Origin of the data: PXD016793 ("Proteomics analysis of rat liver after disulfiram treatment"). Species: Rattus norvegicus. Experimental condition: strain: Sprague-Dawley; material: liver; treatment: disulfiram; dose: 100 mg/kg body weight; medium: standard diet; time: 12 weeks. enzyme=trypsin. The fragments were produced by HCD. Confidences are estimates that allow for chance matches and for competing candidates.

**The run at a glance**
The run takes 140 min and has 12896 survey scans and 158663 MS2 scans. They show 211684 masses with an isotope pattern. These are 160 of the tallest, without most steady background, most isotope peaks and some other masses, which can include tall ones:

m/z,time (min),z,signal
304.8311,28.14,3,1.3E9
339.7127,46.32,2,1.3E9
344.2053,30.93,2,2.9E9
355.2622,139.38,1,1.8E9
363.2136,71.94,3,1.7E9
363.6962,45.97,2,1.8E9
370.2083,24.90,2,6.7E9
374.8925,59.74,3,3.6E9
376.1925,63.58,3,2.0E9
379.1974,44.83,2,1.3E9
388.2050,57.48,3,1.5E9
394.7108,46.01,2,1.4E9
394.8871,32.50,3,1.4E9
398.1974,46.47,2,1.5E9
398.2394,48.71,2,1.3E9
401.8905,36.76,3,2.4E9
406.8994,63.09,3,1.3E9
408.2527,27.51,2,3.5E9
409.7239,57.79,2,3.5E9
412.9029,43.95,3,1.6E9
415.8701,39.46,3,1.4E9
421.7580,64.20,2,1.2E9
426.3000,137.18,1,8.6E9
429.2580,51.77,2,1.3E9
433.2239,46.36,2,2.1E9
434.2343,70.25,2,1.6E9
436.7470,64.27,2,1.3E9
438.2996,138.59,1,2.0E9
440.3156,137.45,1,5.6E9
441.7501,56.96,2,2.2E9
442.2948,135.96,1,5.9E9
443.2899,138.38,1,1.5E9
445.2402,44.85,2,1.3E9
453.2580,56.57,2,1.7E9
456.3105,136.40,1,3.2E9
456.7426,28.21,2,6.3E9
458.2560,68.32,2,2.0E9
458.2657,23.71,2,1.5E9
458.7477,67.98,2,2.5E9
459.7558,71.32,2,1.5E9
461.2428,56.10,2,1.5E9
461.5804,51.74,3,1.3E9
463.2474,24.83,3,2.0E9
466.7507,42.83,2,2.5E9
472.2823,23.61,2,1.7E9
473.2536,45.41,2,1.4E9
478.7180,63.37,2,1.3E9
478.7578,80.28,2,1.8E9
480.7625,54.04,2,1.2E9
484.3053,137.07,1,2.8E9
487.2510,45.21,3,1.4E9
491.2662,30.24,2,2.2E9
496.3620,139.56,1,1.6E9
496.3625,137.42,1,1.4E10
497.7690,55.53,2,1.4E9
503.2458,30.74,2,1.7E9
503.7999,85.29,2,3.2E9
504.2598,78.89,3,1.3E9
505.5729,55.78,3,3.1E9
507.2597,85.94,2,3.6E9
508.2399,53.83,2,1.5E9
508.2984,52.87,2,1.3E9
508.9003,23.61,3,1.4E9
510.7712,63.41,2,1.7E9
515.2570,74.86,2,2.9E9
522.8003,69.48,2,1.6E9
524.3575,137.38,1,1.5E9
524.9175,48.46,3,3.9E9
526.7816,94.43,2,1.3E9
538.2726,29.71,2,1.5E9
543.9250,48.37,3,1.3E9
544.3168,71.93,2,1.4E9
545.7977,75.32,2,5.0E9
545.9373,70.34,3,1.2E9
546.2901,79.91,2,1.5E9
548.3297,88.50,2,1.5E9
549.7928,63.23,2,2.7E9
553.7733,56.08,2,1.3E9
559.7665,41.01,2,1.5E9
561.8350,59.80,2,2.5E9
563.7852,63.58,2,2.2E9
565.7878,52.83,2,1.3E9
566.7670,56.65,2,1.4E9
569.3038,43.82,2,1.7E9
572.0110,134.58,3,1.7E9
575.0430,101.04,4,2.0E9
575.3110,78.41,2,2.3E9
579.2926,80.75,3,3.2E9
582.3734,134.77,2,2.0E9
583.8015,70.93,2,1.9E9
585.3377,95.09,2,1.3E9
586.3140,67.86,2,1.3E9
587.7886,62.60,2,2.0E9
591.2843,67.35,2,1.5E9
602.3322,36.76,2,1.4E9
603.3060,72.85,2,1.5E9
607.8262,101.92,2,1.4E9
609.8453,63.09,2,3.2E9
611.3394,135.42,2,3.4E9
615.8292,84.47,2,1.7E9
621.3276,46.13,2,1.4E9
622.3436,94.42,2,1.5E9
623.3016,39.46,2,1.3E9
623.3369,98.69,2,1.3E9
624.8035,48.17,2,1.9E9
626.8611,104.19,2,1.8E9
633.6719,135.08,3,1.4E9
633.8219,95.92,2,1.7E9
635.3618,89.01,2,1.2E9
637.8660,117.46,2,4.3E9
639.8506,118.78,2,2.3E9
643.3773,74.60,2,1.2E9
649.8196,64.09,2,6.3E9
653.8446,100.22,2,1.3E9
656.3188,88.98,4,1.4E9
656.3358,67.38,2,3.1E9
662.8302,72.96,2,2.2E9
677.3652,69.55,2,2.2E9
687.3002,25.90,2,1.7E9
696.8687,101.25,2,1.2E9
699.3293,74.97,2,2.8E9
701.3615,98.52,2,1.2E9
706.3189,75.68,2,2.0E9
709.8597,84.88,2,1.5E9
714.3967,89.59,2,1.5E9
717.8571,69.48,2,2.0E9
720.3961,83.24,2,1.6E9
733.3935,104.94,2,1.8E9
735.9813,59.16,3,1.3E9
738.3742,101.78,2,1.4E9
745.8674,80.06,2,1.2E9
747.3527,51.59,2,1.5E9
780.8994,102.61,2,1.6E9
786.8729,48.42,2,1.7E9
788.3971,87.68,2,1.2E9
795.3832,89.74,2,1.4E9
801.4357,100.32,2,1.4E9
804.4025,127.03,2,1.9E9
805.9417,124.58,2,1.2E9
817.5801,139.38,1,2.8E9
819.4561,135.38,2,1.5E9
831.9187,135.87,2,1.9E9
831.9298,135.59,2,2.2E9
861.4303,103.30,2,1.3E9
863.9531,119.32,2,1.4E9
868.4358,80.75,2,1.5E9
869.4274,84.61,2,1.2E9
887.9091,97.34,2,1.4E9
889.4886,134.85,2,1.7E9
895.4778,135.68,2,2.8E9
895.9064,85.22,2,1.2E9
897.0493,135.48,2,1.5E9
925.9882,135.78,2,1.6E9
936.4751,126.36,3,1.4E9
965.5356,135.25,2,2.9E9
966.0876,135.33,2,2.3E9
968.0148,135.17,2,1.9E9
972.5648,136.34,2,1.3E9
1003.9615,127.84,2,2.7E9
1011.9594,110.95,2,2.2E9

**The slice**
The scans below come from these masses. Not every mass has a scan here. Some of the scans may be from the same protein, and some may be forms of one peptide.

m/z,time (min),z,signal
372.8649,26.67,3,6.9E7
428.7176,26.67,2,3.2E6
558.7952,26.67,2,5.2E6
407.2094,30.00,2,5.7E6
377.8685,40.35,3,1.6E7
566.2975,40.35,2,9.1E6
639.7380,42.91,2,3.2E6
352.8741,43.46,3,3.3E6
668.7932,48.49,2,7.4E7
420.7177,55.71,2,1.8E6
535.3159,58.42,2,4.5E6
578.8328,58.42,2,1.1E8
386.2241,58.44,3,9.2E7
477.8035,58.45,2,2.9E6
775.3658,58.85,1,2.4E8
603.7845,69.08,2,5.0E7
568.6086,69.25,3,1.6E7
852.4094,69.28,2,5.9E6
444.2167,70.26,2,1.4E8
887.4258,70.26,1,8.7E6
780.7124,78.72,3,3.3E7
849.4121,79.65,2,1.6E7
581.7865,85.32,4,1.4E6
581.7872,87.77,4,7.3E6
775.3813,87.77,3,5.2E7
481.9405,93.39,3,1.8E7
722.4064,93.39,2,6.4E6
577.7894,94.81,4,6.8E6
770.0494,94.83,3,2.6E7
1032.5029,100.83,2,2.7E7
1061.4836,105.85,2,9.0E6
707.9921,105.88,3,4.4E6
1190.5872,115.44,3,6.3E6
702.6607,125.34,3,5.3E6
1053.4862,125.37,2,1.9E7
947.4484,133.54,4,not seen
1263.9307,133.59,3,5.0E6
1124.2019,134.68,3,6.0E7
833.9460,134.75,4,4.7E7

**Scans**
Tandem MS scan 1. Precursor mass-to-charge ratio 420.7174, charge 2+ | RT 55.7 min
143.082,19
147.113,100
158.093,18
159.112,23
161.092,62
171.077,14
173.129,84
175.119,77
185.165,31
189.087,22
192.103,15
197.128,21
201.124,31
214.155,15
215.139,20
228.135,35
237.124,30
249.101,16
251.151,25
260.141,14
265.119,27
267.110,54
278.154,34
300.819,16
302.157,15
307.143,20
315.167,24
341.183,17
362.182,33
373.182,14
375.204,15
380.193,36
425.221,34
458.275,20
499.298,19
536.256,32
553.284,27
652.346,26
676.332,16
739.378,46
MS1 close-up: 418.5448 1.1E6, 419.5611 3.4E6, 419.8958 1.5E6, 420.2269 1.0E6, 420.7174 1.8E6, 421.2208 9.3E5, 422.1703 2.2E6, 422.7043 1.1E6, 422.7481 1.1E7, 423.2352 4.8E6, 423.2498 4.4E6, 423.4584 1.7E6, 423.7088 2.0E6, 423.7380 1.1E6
First choice: TSVQFMK
Est. probability: 0.99
From: Fatty acid synthase (Fasn, P12785)
Fragment ions: 147.113 = y1 | 161.092 = a2 | 739.378 = y6 | 278.154 = y2 | 425.221 = y3 | 536.256 = y4-17 | 553.284 = y4 | 652.346 = y5 | 315.167 = internal SVQ | 189.087 = b2 | 375.204 = internal VQF | 171.077 = b2-18 | 260.141 = y2-18

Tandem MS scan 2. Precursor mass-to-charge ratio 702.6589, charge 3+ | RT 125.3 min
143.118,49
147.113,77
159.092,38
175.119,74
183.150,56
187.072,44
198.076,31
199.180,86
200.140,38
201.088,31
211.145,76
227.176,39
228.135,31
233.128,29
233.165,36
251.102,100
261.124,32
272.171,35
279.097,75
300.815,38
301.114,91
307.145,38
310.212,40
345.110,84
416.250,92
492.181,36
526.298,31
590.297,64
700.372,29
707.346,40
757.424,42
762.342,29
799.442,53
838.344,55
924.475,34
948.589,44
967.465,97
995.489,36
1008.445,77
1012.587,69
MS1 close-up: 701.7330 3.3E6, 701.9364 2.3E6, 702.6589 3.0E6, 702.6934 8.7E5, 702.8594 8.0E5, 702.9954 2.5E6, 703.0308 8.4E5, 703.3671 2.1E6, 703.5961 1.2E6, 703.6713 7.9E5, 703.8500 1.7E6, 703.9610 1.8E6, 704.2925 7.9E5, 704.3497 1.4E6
First choice: DANLPAGSMAAVGLSWEEC(+57.02)K
Est. probability: 0.90
From: Fatty acid synthase (Fasn, P12785)
Fragment ions: 301.114 = b3 | 1008.445 = y8 | 147.113 = y1 | 838.344 = y6 | 187.072 = b2 | 307.145 = y2 | 159.092 = imm(W) | 228.135 = internal AVG

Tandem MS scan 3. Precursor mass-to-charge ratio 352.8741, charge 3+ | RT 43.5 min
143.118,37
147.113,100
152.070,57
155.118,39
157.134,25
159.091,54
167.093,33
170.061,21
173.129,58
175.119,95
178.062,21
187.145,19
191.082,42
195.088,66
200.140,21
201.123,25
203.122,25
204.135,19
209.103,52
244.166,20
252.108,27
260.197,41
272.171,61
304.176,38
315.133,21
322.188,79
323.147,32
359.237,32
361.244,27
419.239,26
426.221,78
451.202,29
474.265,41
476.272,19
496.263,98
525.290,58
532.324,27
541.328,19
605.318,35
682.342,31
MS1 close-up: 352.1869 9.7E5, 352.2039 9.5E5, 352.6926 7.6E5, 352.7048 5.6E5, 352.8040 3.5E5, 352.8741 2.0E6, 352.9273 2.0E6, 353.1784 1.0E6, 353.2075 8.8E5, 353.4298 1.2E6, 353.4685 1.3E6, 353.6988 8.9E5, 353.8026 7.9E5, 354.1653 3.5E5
First choice: HALPLVGH(+57.02)R
Est. probability: 0.75
From: Protein disulfide-isomerase A4 (Pdia4, P38659), if the peptide is right
Fragment ions: 175.119 = y1 | 322.188 = b3 | 426.221 = y3 | 525.290 = y4 | 209.103 = b2 | 304.176 = b3-18 | 532.324 = b5 | 419.239 = b4

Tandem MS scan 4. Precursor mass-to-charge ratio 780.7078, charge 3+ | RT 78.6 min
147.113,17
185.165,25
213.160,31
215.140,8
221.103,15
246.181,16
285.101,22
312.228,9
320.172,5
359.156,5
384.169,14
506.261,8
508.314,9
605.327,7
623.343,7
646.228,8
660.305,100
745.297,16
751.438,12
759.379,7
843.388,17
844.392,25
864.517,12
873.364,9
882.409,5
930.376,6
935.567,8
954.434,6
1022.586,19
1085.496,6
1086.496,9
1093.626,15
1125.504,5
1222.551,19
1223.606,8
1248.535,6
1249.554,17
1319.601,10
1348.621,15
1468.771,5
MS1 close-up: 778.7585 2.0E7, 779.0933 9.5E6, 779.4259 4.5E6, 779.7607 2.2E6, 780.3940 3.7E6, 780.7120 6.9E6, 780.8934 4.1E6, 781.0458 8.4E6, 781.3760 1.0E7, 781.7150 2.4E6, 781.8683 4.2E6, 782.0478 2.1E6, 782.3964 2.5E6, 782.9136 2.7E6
First choice: M(+15.99)HVM(+15.99)DVQGSTEASAIKDYVVK
Est. probability: 0.90
From: Protein disulfide-isomerase A4 (Pdia4, P38659)
Fragment ions: 285.101 = b2 | 1022.586 = y9 | 147.113 = y1 | 246.181 = y2 | 745.297 = b6 | 221.103 = b2-64 | 1093.626 = y10 | 384.169 = b3 | 751.438 = y6 | 864.517 = y7 | 873.364 = b7 | 508.314 = y4 | 646.228 = b5 | 935.567 = y8 | 506.261 = internal KDYV | 605.327 = y5-18 | 759.379 = precursor-64^3 | 623.343 = y5 | 930.376 = b8 | 359.156 = internal EASA | 320.172 = b3-64

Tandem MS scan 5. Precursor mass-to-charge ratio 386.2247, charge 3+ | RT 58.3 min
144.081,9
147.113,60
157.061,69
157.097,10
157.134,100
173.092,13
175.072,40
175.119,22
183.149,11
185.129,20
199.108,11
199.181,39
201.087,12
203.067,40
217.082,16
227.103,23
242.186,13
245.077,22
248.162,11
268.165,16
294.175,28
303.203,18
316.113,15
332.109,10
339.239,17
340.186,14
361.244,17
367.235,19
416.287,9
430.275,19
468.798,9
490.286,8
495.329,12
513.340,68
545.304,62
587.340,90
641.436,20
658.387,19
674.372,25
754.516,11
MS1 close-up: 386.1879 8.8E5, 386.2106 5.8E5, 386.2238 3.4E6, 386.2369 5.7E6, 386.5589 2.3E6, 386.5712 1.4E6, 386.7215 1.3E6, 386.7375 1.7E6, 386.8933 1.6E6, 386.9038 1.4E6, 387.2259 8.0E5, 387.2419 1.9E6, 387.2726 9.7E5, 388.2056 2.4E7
First choice: SDEALKPLGVK
Est. probability: 0.99
From: Fatty acid synthase (Fasn, P12785)
Fragment ions: 513.340 = y5 | 147.113 = y1 | 203.067 = b2 | 175.072 = a2 | 641.436 = y6 | 367.235 = internal PLGV | 303.203 = y3 | 339.239 = internal LKP | 268.165 = internal PLG | 316.113 = internal DEA | 754.516 = y7 | 332.109 = b3 | 416.287 = y4 | 468.798 = y9-18^2

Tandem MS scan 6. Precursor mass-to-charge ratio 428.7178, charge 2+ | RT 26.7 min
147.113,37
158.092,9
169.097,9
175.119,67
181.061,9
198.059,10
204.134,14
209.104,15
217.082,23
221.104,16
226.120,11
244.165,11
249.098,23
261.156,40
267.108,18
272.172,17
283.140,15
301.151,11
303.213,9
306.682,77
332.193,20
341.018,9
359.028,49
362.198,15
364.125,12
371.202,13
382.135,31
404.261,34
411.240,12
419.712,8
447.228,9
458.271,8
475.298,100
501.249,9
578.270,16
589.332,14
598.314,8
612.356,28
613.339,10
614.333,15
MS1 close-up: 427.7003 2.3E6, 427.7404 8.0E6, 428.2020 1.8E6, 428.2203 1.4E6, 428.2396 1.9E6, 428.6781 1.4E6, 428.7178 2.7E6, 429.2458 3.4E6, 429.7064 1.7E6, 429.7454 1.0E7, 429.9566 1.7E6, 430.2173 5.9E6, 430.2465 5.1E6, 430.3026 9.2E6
First choice: DEHATKR
Est. probability: 0.99
From: Protein disulfide-isomerase A4 (Pdia4, P38659)
Fragment ions: 475.298 = y4 | 306.682 = y5^2 | 175.119 = y1 | 404.261 = y3 | 382.135 = b3 | 612.356 = y5 | 249.098 = internal EH-18 | 217.082 = a2 | 267.108 = internal EH | 362.198 = y6-18^2 | 209.104 = internal HA | 371.202 = y6^2 | 364.125 = b3-18 | 158.092 = y1-17 | 303.213 = y2 | 419.712 = precursor-18^2 | 458.271 = y4-17

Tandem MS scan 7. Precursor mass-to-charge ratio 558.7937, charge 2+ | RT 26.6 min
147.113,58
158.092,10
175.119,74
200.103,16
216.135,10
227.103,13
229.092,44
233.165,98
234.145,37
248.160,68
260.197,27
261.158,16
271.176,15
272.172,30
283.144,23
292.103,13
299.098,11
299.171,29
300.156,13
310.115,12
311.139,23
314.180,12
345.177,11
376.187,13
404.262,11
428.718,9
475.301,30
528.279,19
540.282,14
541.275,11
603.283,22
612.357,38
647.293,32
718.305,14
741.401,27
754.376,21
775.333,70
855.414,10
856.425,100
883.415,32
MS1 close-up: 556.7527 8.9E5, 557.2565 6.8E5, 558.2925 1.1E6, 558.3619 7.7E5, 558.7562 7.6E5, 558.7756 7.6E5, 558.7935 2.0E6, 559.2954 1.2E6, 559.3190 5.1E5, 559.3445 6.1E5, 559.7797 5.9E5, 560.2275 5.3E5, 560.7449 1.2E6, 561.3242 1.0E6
Relative to scan 6, the neutral mass is about 260.15 Da heavier. The two peak together, so the shorter may have broken off the longer in the ion source. The peaks in common include scan 6's y1, y3, y4 and y5.
First choice: FIDEHATKR
Est. probability: 0.99
From: Protein disulfide-isomerase A4 (Pdia4, P38659)
Fragment ions: 856.425 = y7 | 233.165 = a2 | 175.119 = y1 | 612.357 = y5 | 475.301 = y4 | 741.401 = y6 | 261.158 = b2 | 376.187 = b3 | 404.262 = y3 | 158.092 = y1-17 | 428.718 = y7^2

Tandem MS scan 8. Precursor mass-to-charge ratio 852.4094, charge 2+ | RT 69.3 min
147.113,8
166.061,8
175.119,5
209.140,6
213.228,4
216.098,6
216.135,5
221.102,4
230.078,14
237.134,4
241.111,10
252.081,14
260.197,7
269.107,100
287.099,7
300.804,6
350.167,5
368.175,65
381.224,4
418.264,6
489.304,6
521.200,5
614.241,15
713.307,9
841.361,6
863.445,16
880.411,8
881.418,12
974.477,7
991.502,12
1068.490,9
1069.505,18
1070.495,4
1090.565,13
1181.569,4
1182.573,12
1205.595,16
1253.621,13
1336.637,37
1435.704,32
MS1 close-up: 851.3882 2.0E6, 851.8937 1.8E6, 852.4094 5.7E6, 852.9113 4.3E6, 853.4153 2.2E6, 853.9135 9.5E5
First choice: MHVMDVQGSTEASAIK
Est. probability: 0.99
From: Protein disulfide-isomerase A4 (Pdia4, P38659)
Fragment ions: 269.107 = b2 | 368.175 = b3 | 1336.637 = y13 | 1435.704 = y14 | 1205.595 = y12 | 863.445 = y9 | 614.241 = b5 | 1090.565 = y11 | 991.502 = y10 | 241.111 = a2 | 713.307 = b6 | 147.113 = y1 | 260.197 = y2 | 974.477 = y10-17 | 209.140 = internal HV-28 | 418.264 = y4 | 489.304 = y5 | 841.361 = b7 | 350.167 = b3-18 | 237.134 = internal HV

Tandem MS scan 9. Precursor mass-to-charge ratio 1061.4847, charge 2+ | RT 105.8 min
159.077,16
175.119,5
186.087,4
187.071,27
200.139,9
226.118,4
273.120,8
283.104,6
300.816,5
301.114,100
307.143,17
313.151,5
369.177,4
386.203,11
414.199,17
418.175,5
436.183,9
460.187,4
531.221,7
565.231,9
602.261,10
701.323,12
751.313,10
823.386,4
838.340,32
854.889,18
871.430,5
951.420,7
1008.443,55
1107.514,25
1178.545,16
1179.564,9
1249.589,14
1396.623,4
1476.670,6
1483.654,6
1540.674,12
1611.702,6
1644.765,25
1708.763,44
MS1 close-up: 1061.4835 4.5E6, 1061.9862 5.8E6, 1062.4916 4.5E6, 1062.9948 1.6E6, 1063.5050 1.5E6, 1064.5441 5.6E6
Compared with scan 2, this peptide measures about 16.00 Da heavier. The peaks in common include scan 2's b2, b3, y2, y6 and y8.
First choice: DANLPAGSM(+15.99)AAVGLSWEEC(+57.02)K
Est. probability: 0.99
From: Fatty acid synthase (Fasn, P12785)
Fragment ions: 301.114 = b3 | 1008.443 = y8 | 1708.763 = y16 | 838.340 = y6 | 187.071 = b2 | 1644.765 = y16-64 | 1107.514 = y9 | 854.889 = y16^2 | 307.143 = y2 | 414.199 = b4 | 1178.545 = y10 | 159.077 = a2 | 1249.589 = y11 | 1540.674 = y14 | 386.203 = a4 | 751.313 = y5 | 565.231 = y4 | 436.183 = y3 | 273.120 = a3 | 531.221 = internal PAGSM(+15.99)A | 951.420 = y7 | 1483.654 = y13 | 1611.702 = y15 | 1476.670 = y14-64 | 283.104 = b3-18 | 418.175 = y3-18 | 313.151 = internal PAGS | 226.118 = internal PAG | 1396.623 = y12 | 186.087 = internal AN | 460.187 = internal PAGSM(+15.99)

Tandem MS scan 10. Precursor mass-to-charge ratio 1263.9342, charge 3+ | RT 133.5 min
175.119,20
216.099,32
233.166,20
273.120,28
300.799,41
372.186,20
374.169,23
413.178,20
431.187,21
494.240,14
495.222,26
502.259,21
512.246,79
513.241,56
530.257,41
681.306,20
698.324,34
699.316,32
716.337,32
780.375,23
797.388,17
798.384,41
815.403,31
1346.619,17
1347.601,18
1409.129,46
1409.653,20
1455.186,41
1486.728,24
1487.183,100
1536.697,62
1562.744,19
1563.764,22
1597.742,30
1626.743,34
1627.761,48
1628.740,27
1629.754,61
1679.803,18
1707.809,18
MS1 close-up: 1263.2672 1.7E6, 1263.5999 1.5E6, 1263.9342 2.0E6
First choice: GTNTGVWVGVSGSEASEALSRDPETLLGYSM(+15.99)VGC(+57.02)Q(+0.98)R at M+2
Est. probability: 0.90
From: Fatty acid synthase (Fasn, P12785)
Fragment ions: 1487.183 = y28^2 | 512.246 = b6-18 | 1536.697 = y29^2 | 1629.754 = y30^2 | 1627.761 = y14 | 1409.129 = y26^2 | 530.257 = b6 | 1455.186 = y28-64^2 | 798.384 = b8-17 | 698.324 = b7-18 | 716.337 = b7 | 216.099 = internal TN | 699.316 = b7-17 | 815.403 = b8 | 273.120 = b3 | 374.169 = b4 | 431.187 = b5 | 502.259 = a6 | 413.178 = b5-18 | 372.186 = internal NTGV | 175.119 = y1 | 1707.809 = y32^2 | 797.388 = b8-18

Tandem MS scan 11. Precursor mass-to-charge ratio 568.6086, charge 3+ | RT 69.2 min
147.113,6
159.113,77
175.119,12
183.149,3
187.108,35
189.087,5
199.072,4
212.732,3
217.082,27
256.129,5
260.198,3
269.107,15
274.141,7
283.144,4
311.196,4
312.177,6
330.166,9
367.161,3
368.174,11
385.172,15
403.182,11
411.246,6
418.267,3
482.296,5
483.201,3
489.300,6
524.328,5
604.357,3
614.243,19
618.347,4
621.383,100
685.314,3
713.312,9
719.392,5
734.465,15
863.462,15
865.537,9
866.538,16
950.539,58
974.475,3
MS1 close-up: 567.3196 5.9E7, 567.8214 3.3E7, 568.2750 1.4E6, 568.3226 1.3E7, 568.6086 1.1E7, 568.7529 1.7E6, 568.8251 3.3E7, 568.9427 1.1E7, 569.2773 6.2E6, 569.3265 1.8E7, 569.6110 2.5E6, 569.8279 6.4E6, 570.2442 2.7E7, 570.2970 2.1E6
Same neutral mass as scan 8, at another charge and at about the same time. The peaks in common include that scan's b2, b3, b5, b6, y1, y2, y4 and y5.
First choice: MHVMDVQGSTEASAIK
Est. probability: 0.99
From: Protein disulfide-isomerase A4 (Pdia4, P38659)
Fragment ions: 614.243 = b5 | 269.107 = b2 | 368.174 = b3 | 713.312 = b6 | 147.113 = y1 | 489.300 = y5 | 719.392 = y7 | 618.347 = y6 | 418.267 = y4 | 260.198 = y2 | 685.314 = a6 | 974.475 = y10-17
Likely also present: SVSELPIVHR (2+), giving 175.119 = y1 | 187.108 = b2 | 274.141 = b3 | 312.177 = y2 | 403.182 = b4 | 411.246 = y3 | 524.328 = y4 | 621.383 = y5 | 734.465 = y6 | 950.539 = y8

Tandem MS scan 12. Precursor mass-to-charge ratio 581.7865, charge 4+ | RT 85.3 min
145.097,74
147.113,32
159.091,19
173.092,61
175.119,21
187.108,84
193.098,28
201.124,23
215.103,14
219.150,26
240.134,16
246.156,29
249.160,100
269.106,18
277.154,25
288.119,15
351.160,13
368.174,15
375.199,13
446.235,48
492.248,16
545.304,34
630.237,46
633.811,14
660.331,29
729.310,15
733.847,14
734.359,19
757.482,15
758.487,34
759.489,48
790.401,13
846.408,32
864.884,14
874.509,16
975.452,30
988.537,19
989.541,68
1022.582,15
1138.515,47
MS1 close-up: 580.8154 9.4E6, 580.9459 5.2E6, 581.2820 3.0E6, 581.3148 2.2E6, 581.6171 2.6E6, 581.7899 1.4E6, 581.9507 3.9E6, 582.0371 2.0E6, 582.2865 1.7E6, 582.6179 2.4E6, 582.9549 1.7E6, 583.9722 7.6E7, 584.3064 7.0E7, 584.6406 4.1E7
Compared with scan 4, this peptide measures about 15.98 Da lighter. Shared peaks include that scan's y1 and y9. Moved by the same mass: scan 4's b5 to 630.237, b6 to 729.310.
First choice: MHVM(+15.99)DVQGSTEASAIKDYVVK
Est. probability: 0.90
From: Protein disulfide-isomerase A4 (Pdia4, P38659)
Fragment ions: 630.237 = b5 | 147.113 = y1 | 269.106 = b2 | 1022.582 = y9 | 729.310 = b6 | 368.174 = b3
Likely also present: YLAEKYEWDVAEAR (3+), giving 175.119 = y1 | 246.156 = y2 | 277.154 = b2 | 375.199 = y3 | 446.235 = y4 | 545.304 = y5 | 660.331 = y6 | 846.408 = y7 | 975.452 = y8 | 1138.515 = y9

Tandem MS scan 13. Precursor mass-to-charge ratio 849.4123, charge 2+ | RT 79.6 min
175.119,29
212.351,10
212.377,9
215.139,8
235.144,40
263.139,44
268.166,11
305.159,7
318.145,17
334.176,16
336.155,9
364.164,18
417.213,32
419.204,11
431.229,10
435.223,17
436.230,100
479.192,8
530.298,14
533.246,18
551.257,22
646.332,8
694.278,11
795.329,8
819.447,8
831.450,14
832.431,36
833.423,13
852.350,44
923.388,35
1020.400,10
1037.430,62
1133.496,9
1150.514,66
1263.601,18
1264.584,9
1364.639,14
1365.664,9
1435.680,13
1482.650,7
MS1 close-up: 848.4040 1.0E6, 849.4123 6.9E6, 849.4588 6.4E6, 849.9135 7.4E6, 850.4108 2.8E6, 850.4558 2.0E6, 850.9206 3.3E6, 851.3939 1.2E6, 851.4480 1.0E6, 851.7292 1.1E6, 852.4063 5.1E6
First choice: VYATILNAGTNTDGC(+57.02)K
Est. probability: 0.99
From: Fatty acid synthase (Fasn, P12785)
Fragment ions: 1150.514 = y11 | 1037.430 = y10 | 263.139 = b2 | 852.350 = y8 | 235.144 = a2 | 923.388 = y9 | 417.213 = b4-18 | 364.164 = y3 | 1263.601 = y12 | 318.145 = internal YAT-18 | 435.223 = b4 | 334.176 = b3 | 530.298 = b5-18 | 1364.639 = y13 | 1435.680 = y14 | 694.278 = y6 | 1020.400 = y10-17 | 336.155 = internal YAT | 1133.496 = y11-17 | 795.329 = y7 | 479.192 = y4 | 215.139 = internal TI

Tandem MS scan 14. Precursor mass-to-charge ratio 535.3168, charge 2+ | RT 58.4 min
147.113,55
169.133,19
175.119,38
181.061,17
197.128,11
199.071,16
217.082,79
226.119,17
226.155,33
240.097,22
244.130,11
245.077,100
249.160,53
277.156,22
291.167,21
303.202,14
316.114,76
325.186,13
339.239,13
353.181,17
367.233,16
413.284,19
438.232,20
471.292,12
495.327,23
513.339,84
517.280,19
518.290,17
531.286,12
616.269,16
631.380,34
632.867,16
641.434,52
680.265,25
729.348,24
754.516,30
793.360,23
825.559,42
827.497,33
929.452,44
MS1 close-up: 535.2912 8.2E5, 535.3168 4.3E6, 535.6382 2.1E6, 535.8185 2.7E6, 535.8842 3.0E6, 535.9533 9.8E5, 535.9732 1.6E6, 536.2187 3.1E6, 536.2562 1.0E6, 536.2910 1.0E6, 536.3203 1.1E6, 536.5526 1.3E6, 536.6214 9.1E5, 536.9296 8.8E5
Relative to scan 5, the neutral mass is about 87.03 Da lighter. The two peak together, so the shorter may have broken off the longer in the ion source. Recurring here: that scan's y1, y3, y5, y6 and y7. Shifted by that mass: scan 5's b3 to 245.077 (b2 here).
First choice: DEALKPLGVK
Est. probability: 0.99
From: Fatty acid synthase (Fasn, P12785)
Fragment ions: 245.077 = b2 | 513.339 = y5 | 217.082 = a2 | 316.114 = b3 | 147.113 = y1 | 641.434 = y6 | 825.559 = y8 | 226.155 = internal KP | 754.516 = y7 | 413.284 = y8^2 | 367.233 = internal PLGV | 303.202 = y3 | 339.239 = internal LKP

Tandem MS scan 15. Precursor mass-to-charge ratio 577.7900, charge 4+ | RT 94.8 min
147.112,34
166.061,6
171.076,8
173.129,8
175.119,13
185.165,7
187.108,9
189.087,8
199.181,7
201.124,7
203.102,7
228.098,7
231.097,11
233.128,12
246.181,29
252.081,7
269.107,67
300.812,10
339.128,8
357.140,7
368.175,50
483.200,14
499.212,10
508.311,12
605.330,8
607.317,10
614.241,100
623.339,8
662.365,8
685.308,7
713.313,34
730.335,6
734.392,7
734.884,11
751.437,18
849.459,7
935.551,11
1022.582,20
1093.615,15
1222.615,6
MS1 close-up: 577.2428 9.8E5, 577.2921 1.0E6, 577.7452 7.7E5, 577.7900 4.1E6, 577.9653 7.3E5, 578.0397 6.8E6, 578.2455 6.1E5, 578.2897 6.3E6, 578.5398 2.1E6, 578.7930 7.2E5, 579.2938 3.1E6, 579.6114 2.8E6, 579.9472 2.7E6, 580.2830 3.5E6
Against scan 12, this peptide measures about 15.99 Da lighter. Recurring here: scan 12's b2, b3, y1 and y9. Moved by the same mass: that scan's b5 to 614.241, b6 to 713.313.
First choice: MHVMDVQGSTEASAIKDYVVK
Est. probability: 0.99
From: Protein disulfide-isomerase A4 (Pdia4, P38659)
Fragment ions: 614.241 = b5 | 269.107 = b2 | 368.175 = b3 | 147.112 = y1 | 713.313 = b6 | 246.181 = y2 | 1022.582 = y9 | 751.437 = y6 | 1093.615 = y10 | 483.200 = internal HVMD | 508.311 = y4 | 231.097 = internal TE | 935.551 = y8 | 499.212 = b4 | 662.365 = y12^2 | 173.129 = y3^2 | 171.076 = internal ST-18 | 623.339 = y5 | 189.087 = internal ST | 605.330 = y5-18 | 734.392 = y14^2 | 203.102 = internal TE-28

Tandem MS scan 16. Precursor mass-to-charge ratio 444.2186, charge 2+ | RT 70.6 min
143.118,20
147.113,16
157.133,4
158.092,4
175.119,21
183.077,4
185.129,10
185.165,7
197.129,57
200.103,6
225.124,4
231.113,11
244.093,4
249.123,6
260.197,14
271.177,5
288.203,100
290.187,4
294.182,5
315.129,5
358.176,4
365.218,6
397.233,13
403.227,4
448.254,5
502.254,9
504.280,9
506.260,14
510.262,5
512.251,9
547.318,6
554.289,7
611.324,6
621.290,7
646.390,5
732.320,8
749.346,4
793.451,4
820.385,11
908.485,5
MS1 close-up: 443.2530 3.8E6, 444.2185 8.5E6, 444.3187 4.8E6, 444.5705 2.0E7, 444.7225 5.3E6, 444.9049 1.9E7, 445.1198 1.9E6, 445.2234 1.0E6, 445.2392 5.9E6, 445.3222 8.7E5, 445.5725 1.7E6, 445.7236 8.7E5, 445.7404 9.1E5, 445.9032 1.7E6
First choice: EFVM(+15.99)AFK
Est. probability: 0.90
From: Protein disulfide-isomerase A4 (Pdia4, P38659)
Fragment ions: 147.113 = y1 | 512.251 = y4 | 249.123 = a2 | 365.218 = y3 | 611.324 = y5 | 294.182 = y2 | 448.254 = y4-64 | 358.176 = b3-18

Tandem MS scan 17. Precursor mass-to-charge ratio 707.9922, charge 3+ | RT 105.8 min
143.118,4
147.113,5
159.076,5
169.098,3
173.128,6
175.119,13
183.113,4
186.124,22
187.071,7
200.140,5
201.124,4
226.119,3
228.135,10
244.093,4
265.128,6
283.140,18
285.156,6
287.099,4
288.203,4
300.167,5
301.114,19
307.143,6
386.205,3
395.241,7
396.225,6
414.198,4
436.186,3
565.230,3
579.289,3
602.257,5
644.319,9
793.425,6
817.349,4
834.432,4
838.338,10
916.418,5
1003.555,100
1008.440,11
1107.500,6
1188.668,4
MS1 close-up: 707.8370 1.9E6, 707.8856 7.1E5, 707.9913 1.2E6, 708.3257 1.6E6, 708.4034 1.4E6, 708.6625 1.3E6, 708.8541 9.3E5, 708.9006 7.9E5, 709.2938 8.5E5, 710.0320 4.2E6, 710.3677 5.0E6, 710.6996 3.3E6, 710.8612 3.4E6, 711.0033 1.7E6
Same neutral mass as scan 9, in a different charge state and at about the same time. Recurring here: that scan's b2, b3, b4, y2, y3, y4, y6 and y8.
First choice: DANLPAGSM(+15.99)AAVGLSWEEC(+57.02)K
Est. probability: 0.99
From: Fatty acid synthase (Fasn, P12785)
Fragment ions: 301.114 = b3 | 1008.440 = y8 | 838.338 = y6 | 228.135 = internal AVG | 187.071 = b2 | 307.143 = y2 | 396.225 = internal ANLP | 159.076 = a2 | 147.113 = y1 | 414.198 = b4 | 436.186 = y3 | 226.119 = internal PAG | 565.230 = y4 | 386.205 = a4

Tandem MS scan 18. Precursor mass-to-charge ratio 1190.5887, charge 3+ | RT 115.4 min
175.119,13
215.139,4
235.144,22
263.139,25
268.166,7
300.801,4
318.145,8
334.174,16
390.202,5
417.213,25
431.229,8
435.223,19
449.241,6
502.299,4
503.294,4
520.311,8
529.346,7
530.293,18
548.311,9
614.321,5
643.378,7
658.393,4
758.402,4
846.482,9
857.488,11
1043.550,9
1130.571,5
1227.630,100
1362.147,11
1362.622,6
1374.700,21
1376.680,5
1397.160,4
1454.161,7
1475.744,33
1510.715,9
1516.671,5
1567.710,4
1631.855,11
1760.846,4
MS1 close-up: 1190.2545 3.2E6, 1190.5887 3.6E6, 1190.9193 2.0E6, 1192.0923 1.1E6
First choice: VYATILNAGTNTDGC(+57.02)KEQGVTFPSGEAQEQLIR at M+2
Est. probability: 0.99
From: Fatty acid synthase (Fasn, P12785)
Fragment ions: 1227.630 = y11 | 1475.744 = y13 | 417.213 = b4-18 | 263.139 = b2 | 235.144 = a2 | 1374.700 = y12 | 435.223 = b4 | 530.293 = b5-18 | 334.174 = b3 | 175.119 = y1 | 857.488 = y7 | 1631.855 = y15 | 846.482 = b8 | 548.311 = b5 | 1510.715 = y28^2 | 1043.550 = y9 | 520.311 = a5 | 643.378 = b6-18 | 529.346 = y4 | 1454.161 = y27^2 | 449.241 = internal YATI | 614.321 = y11^2 | 1130.571 = y10 | 658.393 = y5 | 758.402 = b7-17 | 215.139 = internal TI | 1397.160 = y26^2

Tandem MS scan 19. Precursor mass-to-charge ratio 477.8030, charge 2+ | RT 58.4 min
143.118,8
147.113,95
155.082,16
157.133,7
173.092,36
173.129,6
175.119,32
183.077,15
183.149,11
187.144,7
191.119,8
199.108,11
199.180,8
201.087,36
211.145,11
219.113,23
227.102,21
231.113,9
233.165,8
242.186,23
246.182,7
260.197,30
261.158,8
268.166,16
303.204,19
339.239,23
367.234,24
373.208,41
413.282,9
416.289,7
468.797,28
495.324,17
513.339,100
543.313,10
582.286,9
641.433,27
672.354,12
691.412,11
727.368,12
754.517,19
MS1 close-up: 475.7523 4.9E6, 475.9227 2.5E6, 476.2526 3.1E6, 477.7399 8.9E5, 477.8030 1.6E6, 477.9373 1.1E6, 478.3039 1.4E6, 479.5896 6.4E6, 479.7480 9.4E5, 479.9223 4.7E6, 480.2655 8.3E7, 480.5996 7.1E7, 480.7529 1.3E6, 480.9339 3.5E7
Against scan 14, this peptide measures about 115.03 Da lighter. The two peak together, so the shorter may have broken off the longer in the ion source. The peaks in common include that scan's y1, y3, y5, y6, y7 and y8^2. Moved by the same mass: that scan's b3 to 201.087 (b2 here).
First choice: EALKPLGVK
Est. probability: 0.99
From: Fatty acid synthase (Fasn, P12785)
Fragment ions: 513.339 = y5 | 147.113 = y1 | 173.092 = a2 | 201.087 = b2 | 468.797 = precursor-18^2 | 641.433 = y6 | 367.234 = internal PLGV | 242.186 = internal LK | 339.239 = internal LKP | 303.204 = y3 | 754.517 = y7 | 268.166 = internal PLG | 183.077 = b2-18 | 691.412 = b7-18 | 211.145 = internal PL | 183.149 = internal PL-28 | 413.282 = y8^2 | 261.158 = b5-18^2 | 246.182 = y2 | 416.289 = y4

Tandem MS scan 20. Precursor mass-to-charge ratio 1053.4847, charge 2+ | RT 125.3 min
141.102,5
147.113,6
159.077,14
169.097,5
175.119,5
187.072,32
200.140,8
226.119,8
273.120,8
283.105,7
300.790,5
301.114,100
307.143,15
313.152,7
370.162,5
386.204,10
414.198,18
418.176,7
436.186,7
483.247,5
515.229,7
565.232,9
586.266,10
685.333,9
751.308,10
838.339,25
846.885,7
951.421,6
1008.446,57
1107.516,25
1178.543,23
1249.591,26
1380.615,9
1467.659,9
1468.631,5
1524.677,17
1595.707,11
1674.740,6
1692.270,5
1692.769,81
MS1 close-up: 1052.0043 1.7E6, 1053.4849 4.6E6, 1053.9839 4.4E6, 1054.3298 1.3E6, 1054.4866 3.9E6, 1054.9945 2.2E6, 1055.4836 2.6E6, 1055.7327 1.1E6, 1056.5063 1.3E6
The same neutral mass as scan 2, in a different charge state and at about the same time. The peaks in common include scan 2's b2, b3, y1, y2, y6 and y8.
First choice: DANLPAGSMAAVGLSWEEC(+57.02)K
Est. probability: 0.99
From: Fatty acid synthase (Fasn, P12785)
Fragment ions: 301.114 = b3 | 1692.769 = y16 | 1008.446 = y8 | 187.072 = b2 | 1249.591 = y11 | 838.339 = y6 | 1107.516 = y9 | 1178.543 = y10 | 414.198 = b4 | 1524.677 = y14 | 307.143 = y2 | 159.077 = a2 | 1595.707 = y15 | 386.204 = a4 | 751.308 = y5 | 1467.659 = y13 | 565.232 = y4 | 1380.615 = y12 | 273.120 = a3 | 226.119 = internal PAG | 515.229 = internal PAGSMA | 846.885 = y16^2 | 436.186 = y3 | 418.176 = y3-18 | 313.152 = internal PAGS | 283.105 = b3-18 | 147.113 = y1 | 1674.740 = y16-18 | 951.421 = y7 | 169.097 = internal PA | 141.102 = internal PA-28

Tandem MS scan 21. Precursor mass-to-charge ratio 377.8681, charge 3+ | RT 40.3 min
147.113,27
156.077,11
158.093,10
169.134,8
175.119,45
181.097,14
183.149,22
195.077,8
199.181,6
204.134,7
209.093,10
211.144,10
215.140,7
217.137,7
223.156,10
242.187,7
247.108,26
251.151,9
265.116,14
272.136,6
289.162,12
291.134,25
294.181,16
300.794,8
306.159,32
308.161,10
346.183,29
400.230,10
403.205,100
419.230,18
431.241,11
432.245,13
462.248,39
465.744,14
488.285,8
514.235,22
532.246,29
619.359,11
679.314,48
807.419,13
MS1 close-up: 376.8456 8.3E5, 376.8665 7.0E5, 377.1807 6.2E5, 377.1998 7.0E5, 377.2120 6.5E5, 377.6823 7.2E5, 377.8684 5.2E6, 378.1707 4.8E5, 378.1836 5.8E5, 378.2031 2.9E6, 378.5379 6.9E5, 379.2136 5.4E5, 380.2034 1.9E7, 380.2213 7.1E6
First choice: NPIKFEGGNR
Est. probability: 0.99
From: Protein disulfide-isomerase A4 (Pdia4, P38659)
Fragment ions: 403.205 = y4 | 679.314 = y6 | 175.119 = y1 | 346.183 = y3 | 532.246 = y5 | 514.235 = y5-18 | 183.149 = internal PI-28 | 807.419 = y7 | 289.162 = y2 | 158.093 = y1-17 | 211.144 = internal PI | 308.161 = b3-17 | 195.077 = b2-17 | 242.187 = internal IK | 272.136 = y2-17

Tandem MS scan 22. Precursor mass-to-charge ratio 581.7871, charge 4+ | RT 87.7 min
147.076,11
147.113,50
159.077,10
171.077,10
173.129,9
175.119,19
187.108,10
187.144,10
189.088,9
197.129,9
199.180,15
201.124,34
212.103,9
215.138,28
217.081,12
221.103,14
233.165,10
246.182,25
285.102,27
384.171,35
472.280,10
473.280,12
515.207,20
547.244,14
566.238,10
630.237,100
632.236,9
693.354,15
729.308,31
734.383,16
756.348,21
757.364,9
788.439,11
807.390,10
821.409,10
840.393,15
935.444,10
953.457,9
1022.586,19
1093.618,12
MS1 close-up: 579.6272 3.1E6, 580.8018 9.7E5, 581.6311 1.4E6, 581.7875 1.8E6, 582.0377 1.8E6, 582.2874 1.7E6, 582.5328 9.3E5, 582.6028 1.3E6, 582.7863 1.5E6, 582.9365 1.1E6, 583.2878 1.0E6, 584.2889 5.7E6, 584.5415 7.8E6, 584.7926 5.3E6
The same precursor as scan 12, but 2 min later. A modification may sit on another residue here, which would move the fragments between the two sites. Recurring here: that scan's b5, b6, y1 and y9.
First choice: M(+15.99)HVMDVQGSTEASAIKDYVVK
Est. probability: 0.99
From: Protein disulfide-isomerase A4 (Pdia4, P38659)
Fragment ions: 630.237 = b5 | 147.113 = y1 | 384.171 = b3 | 729.308 = b6 | 285.102 = b2 | 246.182 = y2 | 515.207 = b4 | 1022.586 = y9 | 734.383 = y14^2 | 221.103 = b2-64 | 1093.618 = y10 | 171.077 = internal ST-18 | 566.238 = b5-64 | 159.077 = internal AS | 173.129 = y3^2 | 189.088 = internal ST

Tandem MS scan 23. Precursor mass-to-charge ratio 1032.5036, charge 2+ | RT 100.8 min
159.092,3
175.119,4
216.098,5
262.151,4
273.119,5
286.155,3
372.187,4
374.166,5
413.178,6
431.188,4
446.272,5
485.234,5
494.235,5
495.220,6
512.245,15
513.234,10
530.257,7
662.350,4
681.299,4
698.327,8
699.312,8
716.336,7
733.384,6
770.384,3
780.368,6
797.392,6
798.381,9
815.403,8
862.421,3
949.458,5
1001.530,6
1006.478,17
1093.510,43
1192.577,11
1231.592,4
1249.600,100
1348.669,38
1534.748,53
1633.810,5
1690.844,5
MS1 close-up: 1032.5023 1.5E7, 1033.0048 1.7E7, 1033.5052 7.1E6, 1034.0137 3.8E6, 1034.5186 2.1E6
First choice: GTNTGVWVGVSGSEASEALSR
Est. probability: 0.99
From: Fatty acid synthase (Fasn, P12785)
Fragment ions: 1249.600 = y13 | 1534.748 = y15 | 1093.510 = y11 | 1348.669 = y14 | 1006.478 = y10 | 512.245 = b6-18 | 1192.577 = y12 | 513.234 = b6-17 | 798.381 = b8-17 | 815.403 = b8 | 699.312 = b7-17 | 698.327 = b7-18 | 530.257 = b6 | 716.336 = b7 | 733.384 = y7 | 797.392 = b8-18 | 413.178 = b5-18 | 1690.844 = y17 | 949.458 = y9 | 446.272 = y4 | 216.098 = internal TN | 273.119 = b3 | 1633.810 = y16 | 374.166 = b4 | 262.151 = y2 | 175.119 = y1 | 431.188 = b5 | 372.187 = internal NTGV | 1231.592 = y13-18 | 662.350 = y6 | 159.092 = imm(W) | 862.421 = y8 | 286.155 = internal VW

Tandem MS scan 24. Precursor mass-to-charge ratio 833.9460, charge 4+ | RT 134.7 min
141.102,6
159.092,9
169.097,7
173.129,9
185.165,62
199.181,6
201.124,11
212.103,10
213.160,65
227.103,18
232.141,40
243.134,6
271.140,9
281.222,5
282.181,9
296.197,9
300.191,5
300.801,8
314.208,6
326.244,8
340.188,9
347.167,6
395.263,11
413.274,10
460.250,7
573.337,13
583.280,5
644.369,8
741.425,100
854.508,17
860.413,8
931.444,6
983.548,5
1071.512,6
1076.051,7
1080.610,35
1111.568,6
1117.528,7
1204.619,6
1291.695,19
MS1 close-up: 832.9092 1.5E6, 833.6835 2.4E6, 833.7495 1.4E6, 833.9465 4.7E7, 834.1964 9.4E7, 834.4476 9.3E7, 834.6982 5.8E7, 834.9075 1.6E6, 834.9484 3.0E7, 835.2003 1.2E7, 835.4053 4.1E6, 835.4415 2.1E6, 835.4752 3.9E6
First choice: VLLSLENGVWAPNLHFHNPNPEIPALLDGR
Est. probability: 0.99
From: Fatty acid synthase (Fasn, P12785)
Fragment ions: 741.425 = y7 | 213.160 = b2 | 185.165 = a2 | 232.141 = y2 | 1080.610 = y10 | 1291.695 = y12 | 227.103 = internal PE | 854.508 = y8 | 573.337 = y5 | 201.124 = internal LS | 395.263 = b4-18 | 413.274 = b4 | 212.103 = internal PN | 173.129 = internal LS-28 | 296.197 = internal LLS-18 | 282.181 = internal IPA | 340.188 = internal PEI | 159.092 = imm(W) | 271.140 = internal NGV | 326.244 = b3 | 644.369 = y6 | 1076.051 = y19^2 | 460.250 = y4 | 169.097 = internal AP | 141.102 = internal AP-28 | 243.134 = internal LE | 1111.568 = y20^2 | 347.167 = y3 | 1204.619 = y21^2 | 314.208 = internal LLS | 983.548 = y9

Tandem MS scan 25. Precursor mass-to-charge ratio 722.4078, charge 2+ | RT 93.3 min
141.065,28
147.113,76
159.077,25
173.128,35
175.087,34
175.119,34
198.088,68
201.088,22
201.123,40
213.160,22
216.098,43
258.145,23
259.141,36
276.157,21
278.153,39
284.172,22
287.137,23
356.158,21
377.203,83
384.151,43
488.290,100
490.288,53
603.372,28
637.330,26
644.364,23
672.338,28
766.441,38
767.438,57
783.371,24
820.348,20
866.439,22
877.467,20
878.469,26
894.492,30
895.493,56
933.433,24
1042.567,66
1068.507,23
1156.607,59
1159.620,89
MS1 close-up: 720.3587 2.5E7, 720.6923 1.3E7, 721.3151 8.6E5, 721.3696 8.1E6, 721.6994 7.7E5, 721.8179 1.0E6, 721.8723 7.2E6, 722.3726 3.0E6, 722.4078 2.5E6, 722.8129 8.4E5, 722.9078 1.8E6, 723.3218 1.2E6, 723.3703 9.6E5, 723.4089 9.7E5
First choice: GVKPSC(+57.02)TIIPLMK
Est. probability: 0.90
From: Fatty acid synthase (Fasn, P12785)
Fragment ions: 488.290 = y4 | 1159.620 = y10 | 147.113 = y1 | 278.153 = y2 | 672.338 = internal PSC(+57.02)TII | 644.364 = y11^2

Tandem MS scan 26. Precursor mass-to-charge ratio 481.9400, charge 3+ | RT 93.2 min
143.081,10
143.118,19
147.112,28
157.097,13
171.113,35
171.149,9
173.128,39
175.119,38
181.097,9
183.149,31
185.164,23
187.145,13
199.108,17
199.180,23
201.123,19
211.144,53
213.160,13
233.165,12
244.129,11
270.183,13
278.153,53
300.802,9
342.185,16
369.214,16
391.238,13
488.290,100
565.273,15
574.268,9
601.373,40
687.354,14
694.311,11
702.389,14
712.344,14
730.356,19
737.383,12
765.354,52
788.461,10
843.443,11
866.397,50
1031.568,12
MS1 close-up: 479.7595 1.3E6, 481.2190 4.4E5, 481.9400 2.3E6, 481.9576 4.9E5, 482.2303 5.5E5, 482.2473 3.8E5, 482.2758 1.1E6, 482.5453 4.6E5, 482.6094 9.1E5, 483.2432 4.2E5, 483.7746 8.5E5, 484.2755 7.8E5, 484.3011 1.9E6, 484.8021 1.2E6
Same neutral mass as scan 25, in a different charge state and at about the same time. The peaks in common include that scan's y1, y2 and y4.
First choice: GVKPSC(+57.02)TIIPLMK
Est. probability: 0.99
From: Fatty acid synthase (Fasn, P12785)
Fragment ions: 488.290 = y4 | 278.153 = y2 | 601.373 = y5 | 147.112 = y1 | 730.356 = b7 | 342.185 = internal PLM | 712.344 = b7-18 | 391.238 = y3 | 157.097 = b2 | 843.443 = b8

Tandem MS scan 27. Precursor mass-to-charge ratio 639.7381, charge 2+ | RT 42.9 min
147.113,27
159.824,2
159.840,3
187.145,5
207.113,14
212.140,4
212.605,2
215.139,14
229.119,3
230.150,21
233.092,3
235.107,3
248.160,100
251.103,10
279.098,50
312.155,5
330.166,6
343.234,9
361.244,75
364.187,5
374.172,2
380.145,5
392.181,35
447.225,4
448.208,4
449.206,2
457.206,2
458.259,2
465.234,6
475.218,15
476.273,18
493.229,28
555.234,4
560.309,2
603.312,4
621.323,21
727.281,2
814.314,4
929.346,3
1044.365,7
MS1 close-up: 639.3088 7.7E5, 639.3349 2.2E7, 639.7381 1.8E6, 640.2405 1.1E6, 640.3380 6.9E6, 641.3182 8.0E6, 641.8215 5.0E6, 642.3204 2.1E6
First choice: SFDDSGN(+0.98)GYC(+57.02)R
Est. probability: 0.80
From: Fatty acid synthase (Fasn, P12785), if the peptide is right
Fragment ions: 207.113 = a2 | 1044.365 = y9 | 814.314 = y7 | 555.234 = y4 | 929.346 = y8 | 235.107 = b2 | 727.281 = y6

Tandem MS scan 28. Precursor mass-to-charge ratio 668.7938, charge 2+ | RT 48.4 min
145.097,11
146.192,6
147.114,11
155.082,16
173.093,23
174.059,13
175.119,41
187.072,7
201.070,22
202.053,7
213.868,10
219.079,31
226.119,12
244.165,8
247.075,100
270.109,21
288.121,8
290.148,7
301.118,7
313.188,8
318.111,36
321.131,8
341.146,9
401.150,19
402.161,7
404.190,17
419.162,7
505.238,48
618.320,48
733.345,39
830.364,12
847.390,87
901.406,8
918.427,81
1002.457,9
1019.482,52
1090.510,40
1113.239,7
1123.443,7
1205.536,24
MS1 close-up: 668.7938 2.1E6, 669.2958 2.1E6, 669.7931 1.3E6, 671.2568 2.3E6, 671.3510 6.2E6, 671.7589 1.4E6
First choice: MDATANDITNDR
Est. probability: 0.99
From: Protein disulfide-isomerase A4 (Pdia4, P38659)
Fragment ions: 247.075 = b2 | 847.390 = y7 | 918.427 = y8 | 1019.482 = y9 | 618.320 = y5 | 505.238 = y4 | 175.119 = y1 | 1090.510 = y10 | 733.345 = y6 | 318.111 = b3 | 219.079 = a2 | 1205.536 = y11 | 173.093 = internal AT | 270.109 = internal DAT-18 | 401.150 = b4-18 | 404.190 = y3 | 155.082 = internal AT-18 | 830.364 = y7-17 | 145.097 = internal AT-28 | 1002.457 = y9-17 | 288.121 = internal DAT | 901.406 = y8-17 | 187.072 = internal DA | 402.161 = internal TAND | 419.162 = b4 | 290.148 = y2

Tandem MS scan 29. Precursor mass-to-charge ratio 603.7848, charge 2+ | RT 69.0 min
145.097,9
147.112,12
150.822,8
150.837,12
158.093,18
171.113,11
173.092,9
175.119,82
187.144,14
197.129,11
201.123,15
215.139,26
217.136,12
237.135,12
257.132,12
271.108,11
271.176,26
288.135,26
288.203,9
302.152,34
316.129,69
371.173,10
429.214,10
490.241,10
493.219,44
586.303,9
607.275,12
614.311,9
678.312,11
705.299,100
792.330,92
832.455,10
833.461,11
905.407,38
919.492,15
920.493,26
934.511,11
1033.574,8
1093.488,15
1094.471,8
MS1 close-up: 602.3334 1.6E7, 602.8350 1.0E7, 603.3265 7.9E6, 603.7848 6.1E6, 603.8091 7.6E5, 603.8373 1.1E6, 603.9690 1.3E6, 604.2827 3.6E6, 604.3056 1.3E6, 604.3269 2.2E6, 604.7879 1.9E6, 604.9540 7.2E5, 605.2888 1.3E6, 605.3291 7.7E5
First choice: LGMLSPDGTC(+57.02)R
Est. probability: 0.99
From: Fatty acid synthase (Fasn, P12785)
Fragment ions: 705.299 = y6 | 792.330 = y7 | 175.119 = y1 | 493.219 = y4 | 905.407 = y8 | 302.152 = b3 | 158.093 = y1-17 | 201.123 = internal LS | 171.113 = b2 | 429.214 = internal MLSP

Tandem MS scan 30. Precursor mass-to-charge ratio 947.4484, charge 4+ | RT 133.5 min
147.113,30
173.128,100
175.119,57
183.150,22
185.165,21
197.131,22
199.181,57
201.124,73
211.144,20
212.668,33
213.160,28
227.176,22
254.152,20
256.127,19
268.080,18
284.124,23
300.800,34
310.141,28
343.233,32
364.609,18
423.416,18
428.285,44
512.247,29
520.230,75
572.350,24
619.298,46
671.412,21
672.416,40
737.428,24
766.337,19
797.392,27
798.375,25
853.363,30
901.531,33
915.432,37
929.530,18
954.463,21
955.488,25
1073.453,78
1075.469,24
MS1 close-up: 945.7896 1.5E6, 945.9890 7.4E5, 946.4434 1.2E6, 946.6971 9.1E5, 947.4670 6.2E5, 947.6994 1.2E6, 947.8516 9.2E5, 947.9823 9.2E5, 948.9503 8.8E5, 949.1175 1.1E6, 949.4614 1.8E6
First choice: GTNTGVWVGVSGSEASEALSRDPETLLGYSM(+15.99)VGC(+57.02)QR
Est. probability: 0.60
From: Fatty acid synthase (Fasn, P12785), if the peptide is right
Fragment ions: 1073.453 = y9 | 520.230 = y4 | 175.119 = y1 | 619.298 = y5 | 853.363 = y7 | 512.247 = b6-18 | 797.392 = b8-18 | 798.375 = b8-17 | 954.463 = b10-17 | 766.337 = y6

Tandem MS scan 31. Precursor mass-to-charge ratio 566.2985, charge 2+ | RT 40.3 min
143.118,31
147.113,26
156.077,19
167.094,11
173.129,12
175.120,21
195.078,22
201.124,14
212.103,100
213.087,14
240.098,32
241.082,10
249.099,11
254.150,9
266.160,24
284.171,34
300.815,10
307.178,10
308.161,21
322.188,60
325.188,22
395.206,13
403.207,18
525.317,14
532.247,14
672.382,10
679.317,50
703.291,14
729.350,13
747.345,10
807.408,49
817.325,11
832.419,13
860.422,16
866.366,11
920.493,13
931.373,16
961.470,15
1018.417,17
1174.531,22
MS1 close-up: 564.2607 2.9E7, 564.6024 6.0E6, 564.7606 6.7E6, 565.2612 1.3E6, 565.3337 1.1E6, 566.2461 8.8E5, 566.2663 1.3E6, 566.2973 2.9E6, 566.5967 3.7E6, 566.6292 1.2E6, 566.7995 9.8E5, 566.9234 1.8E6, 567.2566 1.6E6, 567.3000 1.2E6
The same neutral mass as scan 21, in a different charge state and at about the same time. The peaks in common include scan 21's y1, y4, y5, y6 and y7.
First choice: NPIKFEGGNR
Est. probability: 0.99
From: Protein disulfide-isomerase A4 (Pdia4, P38659)
Fragment ions: 212.103 = b2 | 679.317 = y6 | 807.408 = y7 | 195.078 = b2-17 | 325.188 = b3 | 308.161 = b3-17 | 175.120 = y1 | 403.207 = y4 | 532.247 = y5 | 395.206 = y7-18^2 | 920.493 = y8 | 307.178 = b3-18

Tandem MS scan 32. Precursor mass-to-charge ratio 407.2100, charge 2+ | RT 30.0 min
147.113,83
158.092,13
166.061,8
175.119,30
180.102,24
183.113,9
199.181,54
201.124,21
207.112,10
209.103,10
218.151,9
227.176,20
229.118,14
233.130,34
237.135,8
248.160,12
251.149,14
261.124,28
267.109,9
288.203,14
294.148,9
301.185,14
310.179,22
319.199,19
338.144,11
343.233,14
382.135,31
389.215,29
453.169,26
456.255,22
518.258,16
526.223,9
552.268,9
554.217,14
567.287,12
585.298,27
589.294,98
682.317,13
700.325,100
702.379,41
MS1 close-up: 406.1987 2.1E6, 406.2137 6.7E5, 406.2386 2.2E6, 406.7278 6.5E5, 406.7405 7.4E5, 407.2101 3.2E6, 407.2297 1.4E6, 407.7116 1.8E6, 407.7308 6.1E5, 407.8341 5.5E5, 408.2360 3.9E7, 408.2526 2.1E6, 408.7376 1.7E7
First choice: IDEHATK
Est. probability: 0.99
From: Protein disulfide-isomerase A4 (Pdia4, P38659)
Fragment ions: 700.325 = y6 | 147.113 = y1 | 382.135 = internal DEH | 585.298 = y5 | 456.255 = y4 | 201.124 = a2 | 319.199 = y3 | 229.118 = b2 | 301.185 = y3-18 | 682.317 = y6-18 | 248.160 = y2 | 567.287 = y5-18 | 338.144 = internal EHA

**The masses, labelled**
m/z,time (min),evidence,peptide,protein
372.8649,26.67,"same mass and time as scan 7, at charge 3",FIDEHATKR,Pdia4
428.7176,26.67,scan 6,DEHATKR,Pdia4
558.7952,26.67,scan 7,FIDEHATKR,Pdia4
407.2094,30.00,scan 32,IDEHATK,Pdia4
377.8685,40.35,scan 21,NPIKFEGGNR,Pdia4
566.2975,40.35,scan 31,NPIKFEGGNR,Pdia4
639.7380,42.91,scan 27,SFDDSGN(+0.98)GYC(+57.02)R (uncertain),"Fasn, if the peptide is right"
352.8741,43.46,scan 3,HALPLVGH(+57.02)R (uncertain),"Pdia4, if the peptide is right"
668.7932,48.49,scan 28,MDATANDITNDR,Pdia4
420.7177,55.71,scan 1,TSVQFMK,Fasn
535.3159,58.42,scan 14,DEALKPLGVK,Fasn
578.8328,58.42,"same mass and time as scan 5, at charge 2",SDEALKPLGVK,Fasn
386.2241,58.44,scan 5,SDEALKPLGVK,Fasn
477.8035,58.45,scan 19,EALKPLGVK,Fasn
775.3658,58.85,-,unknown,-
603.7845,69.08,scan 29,LGMLSPDGTC(+57.02)R,Fasn
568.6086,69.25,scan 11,MHVMDVQGSTEASAIK,Pdia4
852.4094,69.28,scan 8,MHVMDVQGSTEASAIK,Pdia4
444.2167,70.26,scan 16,EFVM(+15.99)AFK,Pdia4
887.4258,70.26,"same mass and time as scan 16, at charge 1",EFVM(+15.99)AFK,Pdia4
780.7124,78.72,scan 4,M(+15.99)HVM(+15.99)DVQGSTEASAIKDYVVK,Pdia4
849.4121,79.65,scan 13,VYATILNAGTNTDGC(+57.02)K,Fasn
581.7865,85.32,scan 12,MHVM(+15.99)DVQGSTEASAIKDYVVK,Pdia4
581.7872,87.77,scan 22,M(+15.99)HVMDVQGSTEASAIKDYVVK,Pdia4
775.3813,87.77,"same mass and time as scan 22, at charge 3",M(+15.99)HVMDVQGSTEASAIKDYVVK,Pdia4
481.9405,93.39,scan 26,GVKPSC(+57.02)TIIPLMK,Fasn
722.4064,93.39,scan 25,GVKPSC(+57.02)TIIPLMK,Fasn
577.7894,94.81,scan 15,MHVMDVQGSTEASAIKDYVVK,Pdia4
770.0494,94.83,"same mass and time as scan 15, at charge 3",MHVMDVQGSTEASAIKDYVVK,Pdia4
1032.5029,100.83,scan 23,GTNTGVWVGVSGSEASEALSR,Fasn
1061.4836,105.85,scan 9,DANLPAGSM(+15.99)AAVGLSWEEC(+57.02)K,Fasn
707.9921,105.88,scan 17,DANLPAGSM(+15.99)AAVGLSWEEC(+57.02)K,Fasn
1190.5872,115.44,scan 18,VYATILNAGTNTDGC(+57.02)KEQGVTFPSGEAQEQLIR at M+2,Fasn
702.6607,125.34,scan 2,DANLPAGSMAAVGLSWEEC(+57.02)K,Fasn
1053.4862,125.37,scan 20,DANLPAGSMAAVGLSWEEC(+57.02)K,Fasn
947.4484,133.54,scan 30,GTNTGVWVGVSGSEASEALSRDPETLLGYSM(+15.99)VGC(+57.02)QR (uncertain),"Fasn, if the peptide is right"
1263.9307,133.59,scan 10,GTNTGVWVGVSGSEASEALSRDPETLLGYSM(+15.99)VGC(+57.02)Q(+0.98)R at M+2,Fasn
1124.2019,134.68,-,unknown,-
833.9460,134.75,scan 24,VLLSLENGVWAPNLHFHNPNPEIPALLDGR,Fasn

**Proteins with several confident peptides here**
- Scans 1, 2, 5, 9, 10, 13, 14, 17, 18, 19, 20, 23, 24, 25, 26 and 29: 12 peptides of Fatty acid synthase (Fasn, P12785). These scans cover residues 102-137, 196-213, 242-274, 344-373, 523-533, 612-631 and 774-786 of its 2505 residues. Scans 27 and 30 may belong here too.
- Scans 4, 6, 7, 8, 11, 12, 15, 16, 21, 22, 28, 31 and 32: 8 peptides of Protein disulfide-isomerase A4 (Pdia4, P38659). These scans cover residues 369-389, 498-504, 581-592, 611-620 and 628-636 of its 643 residues. Scan 3 may belong here too.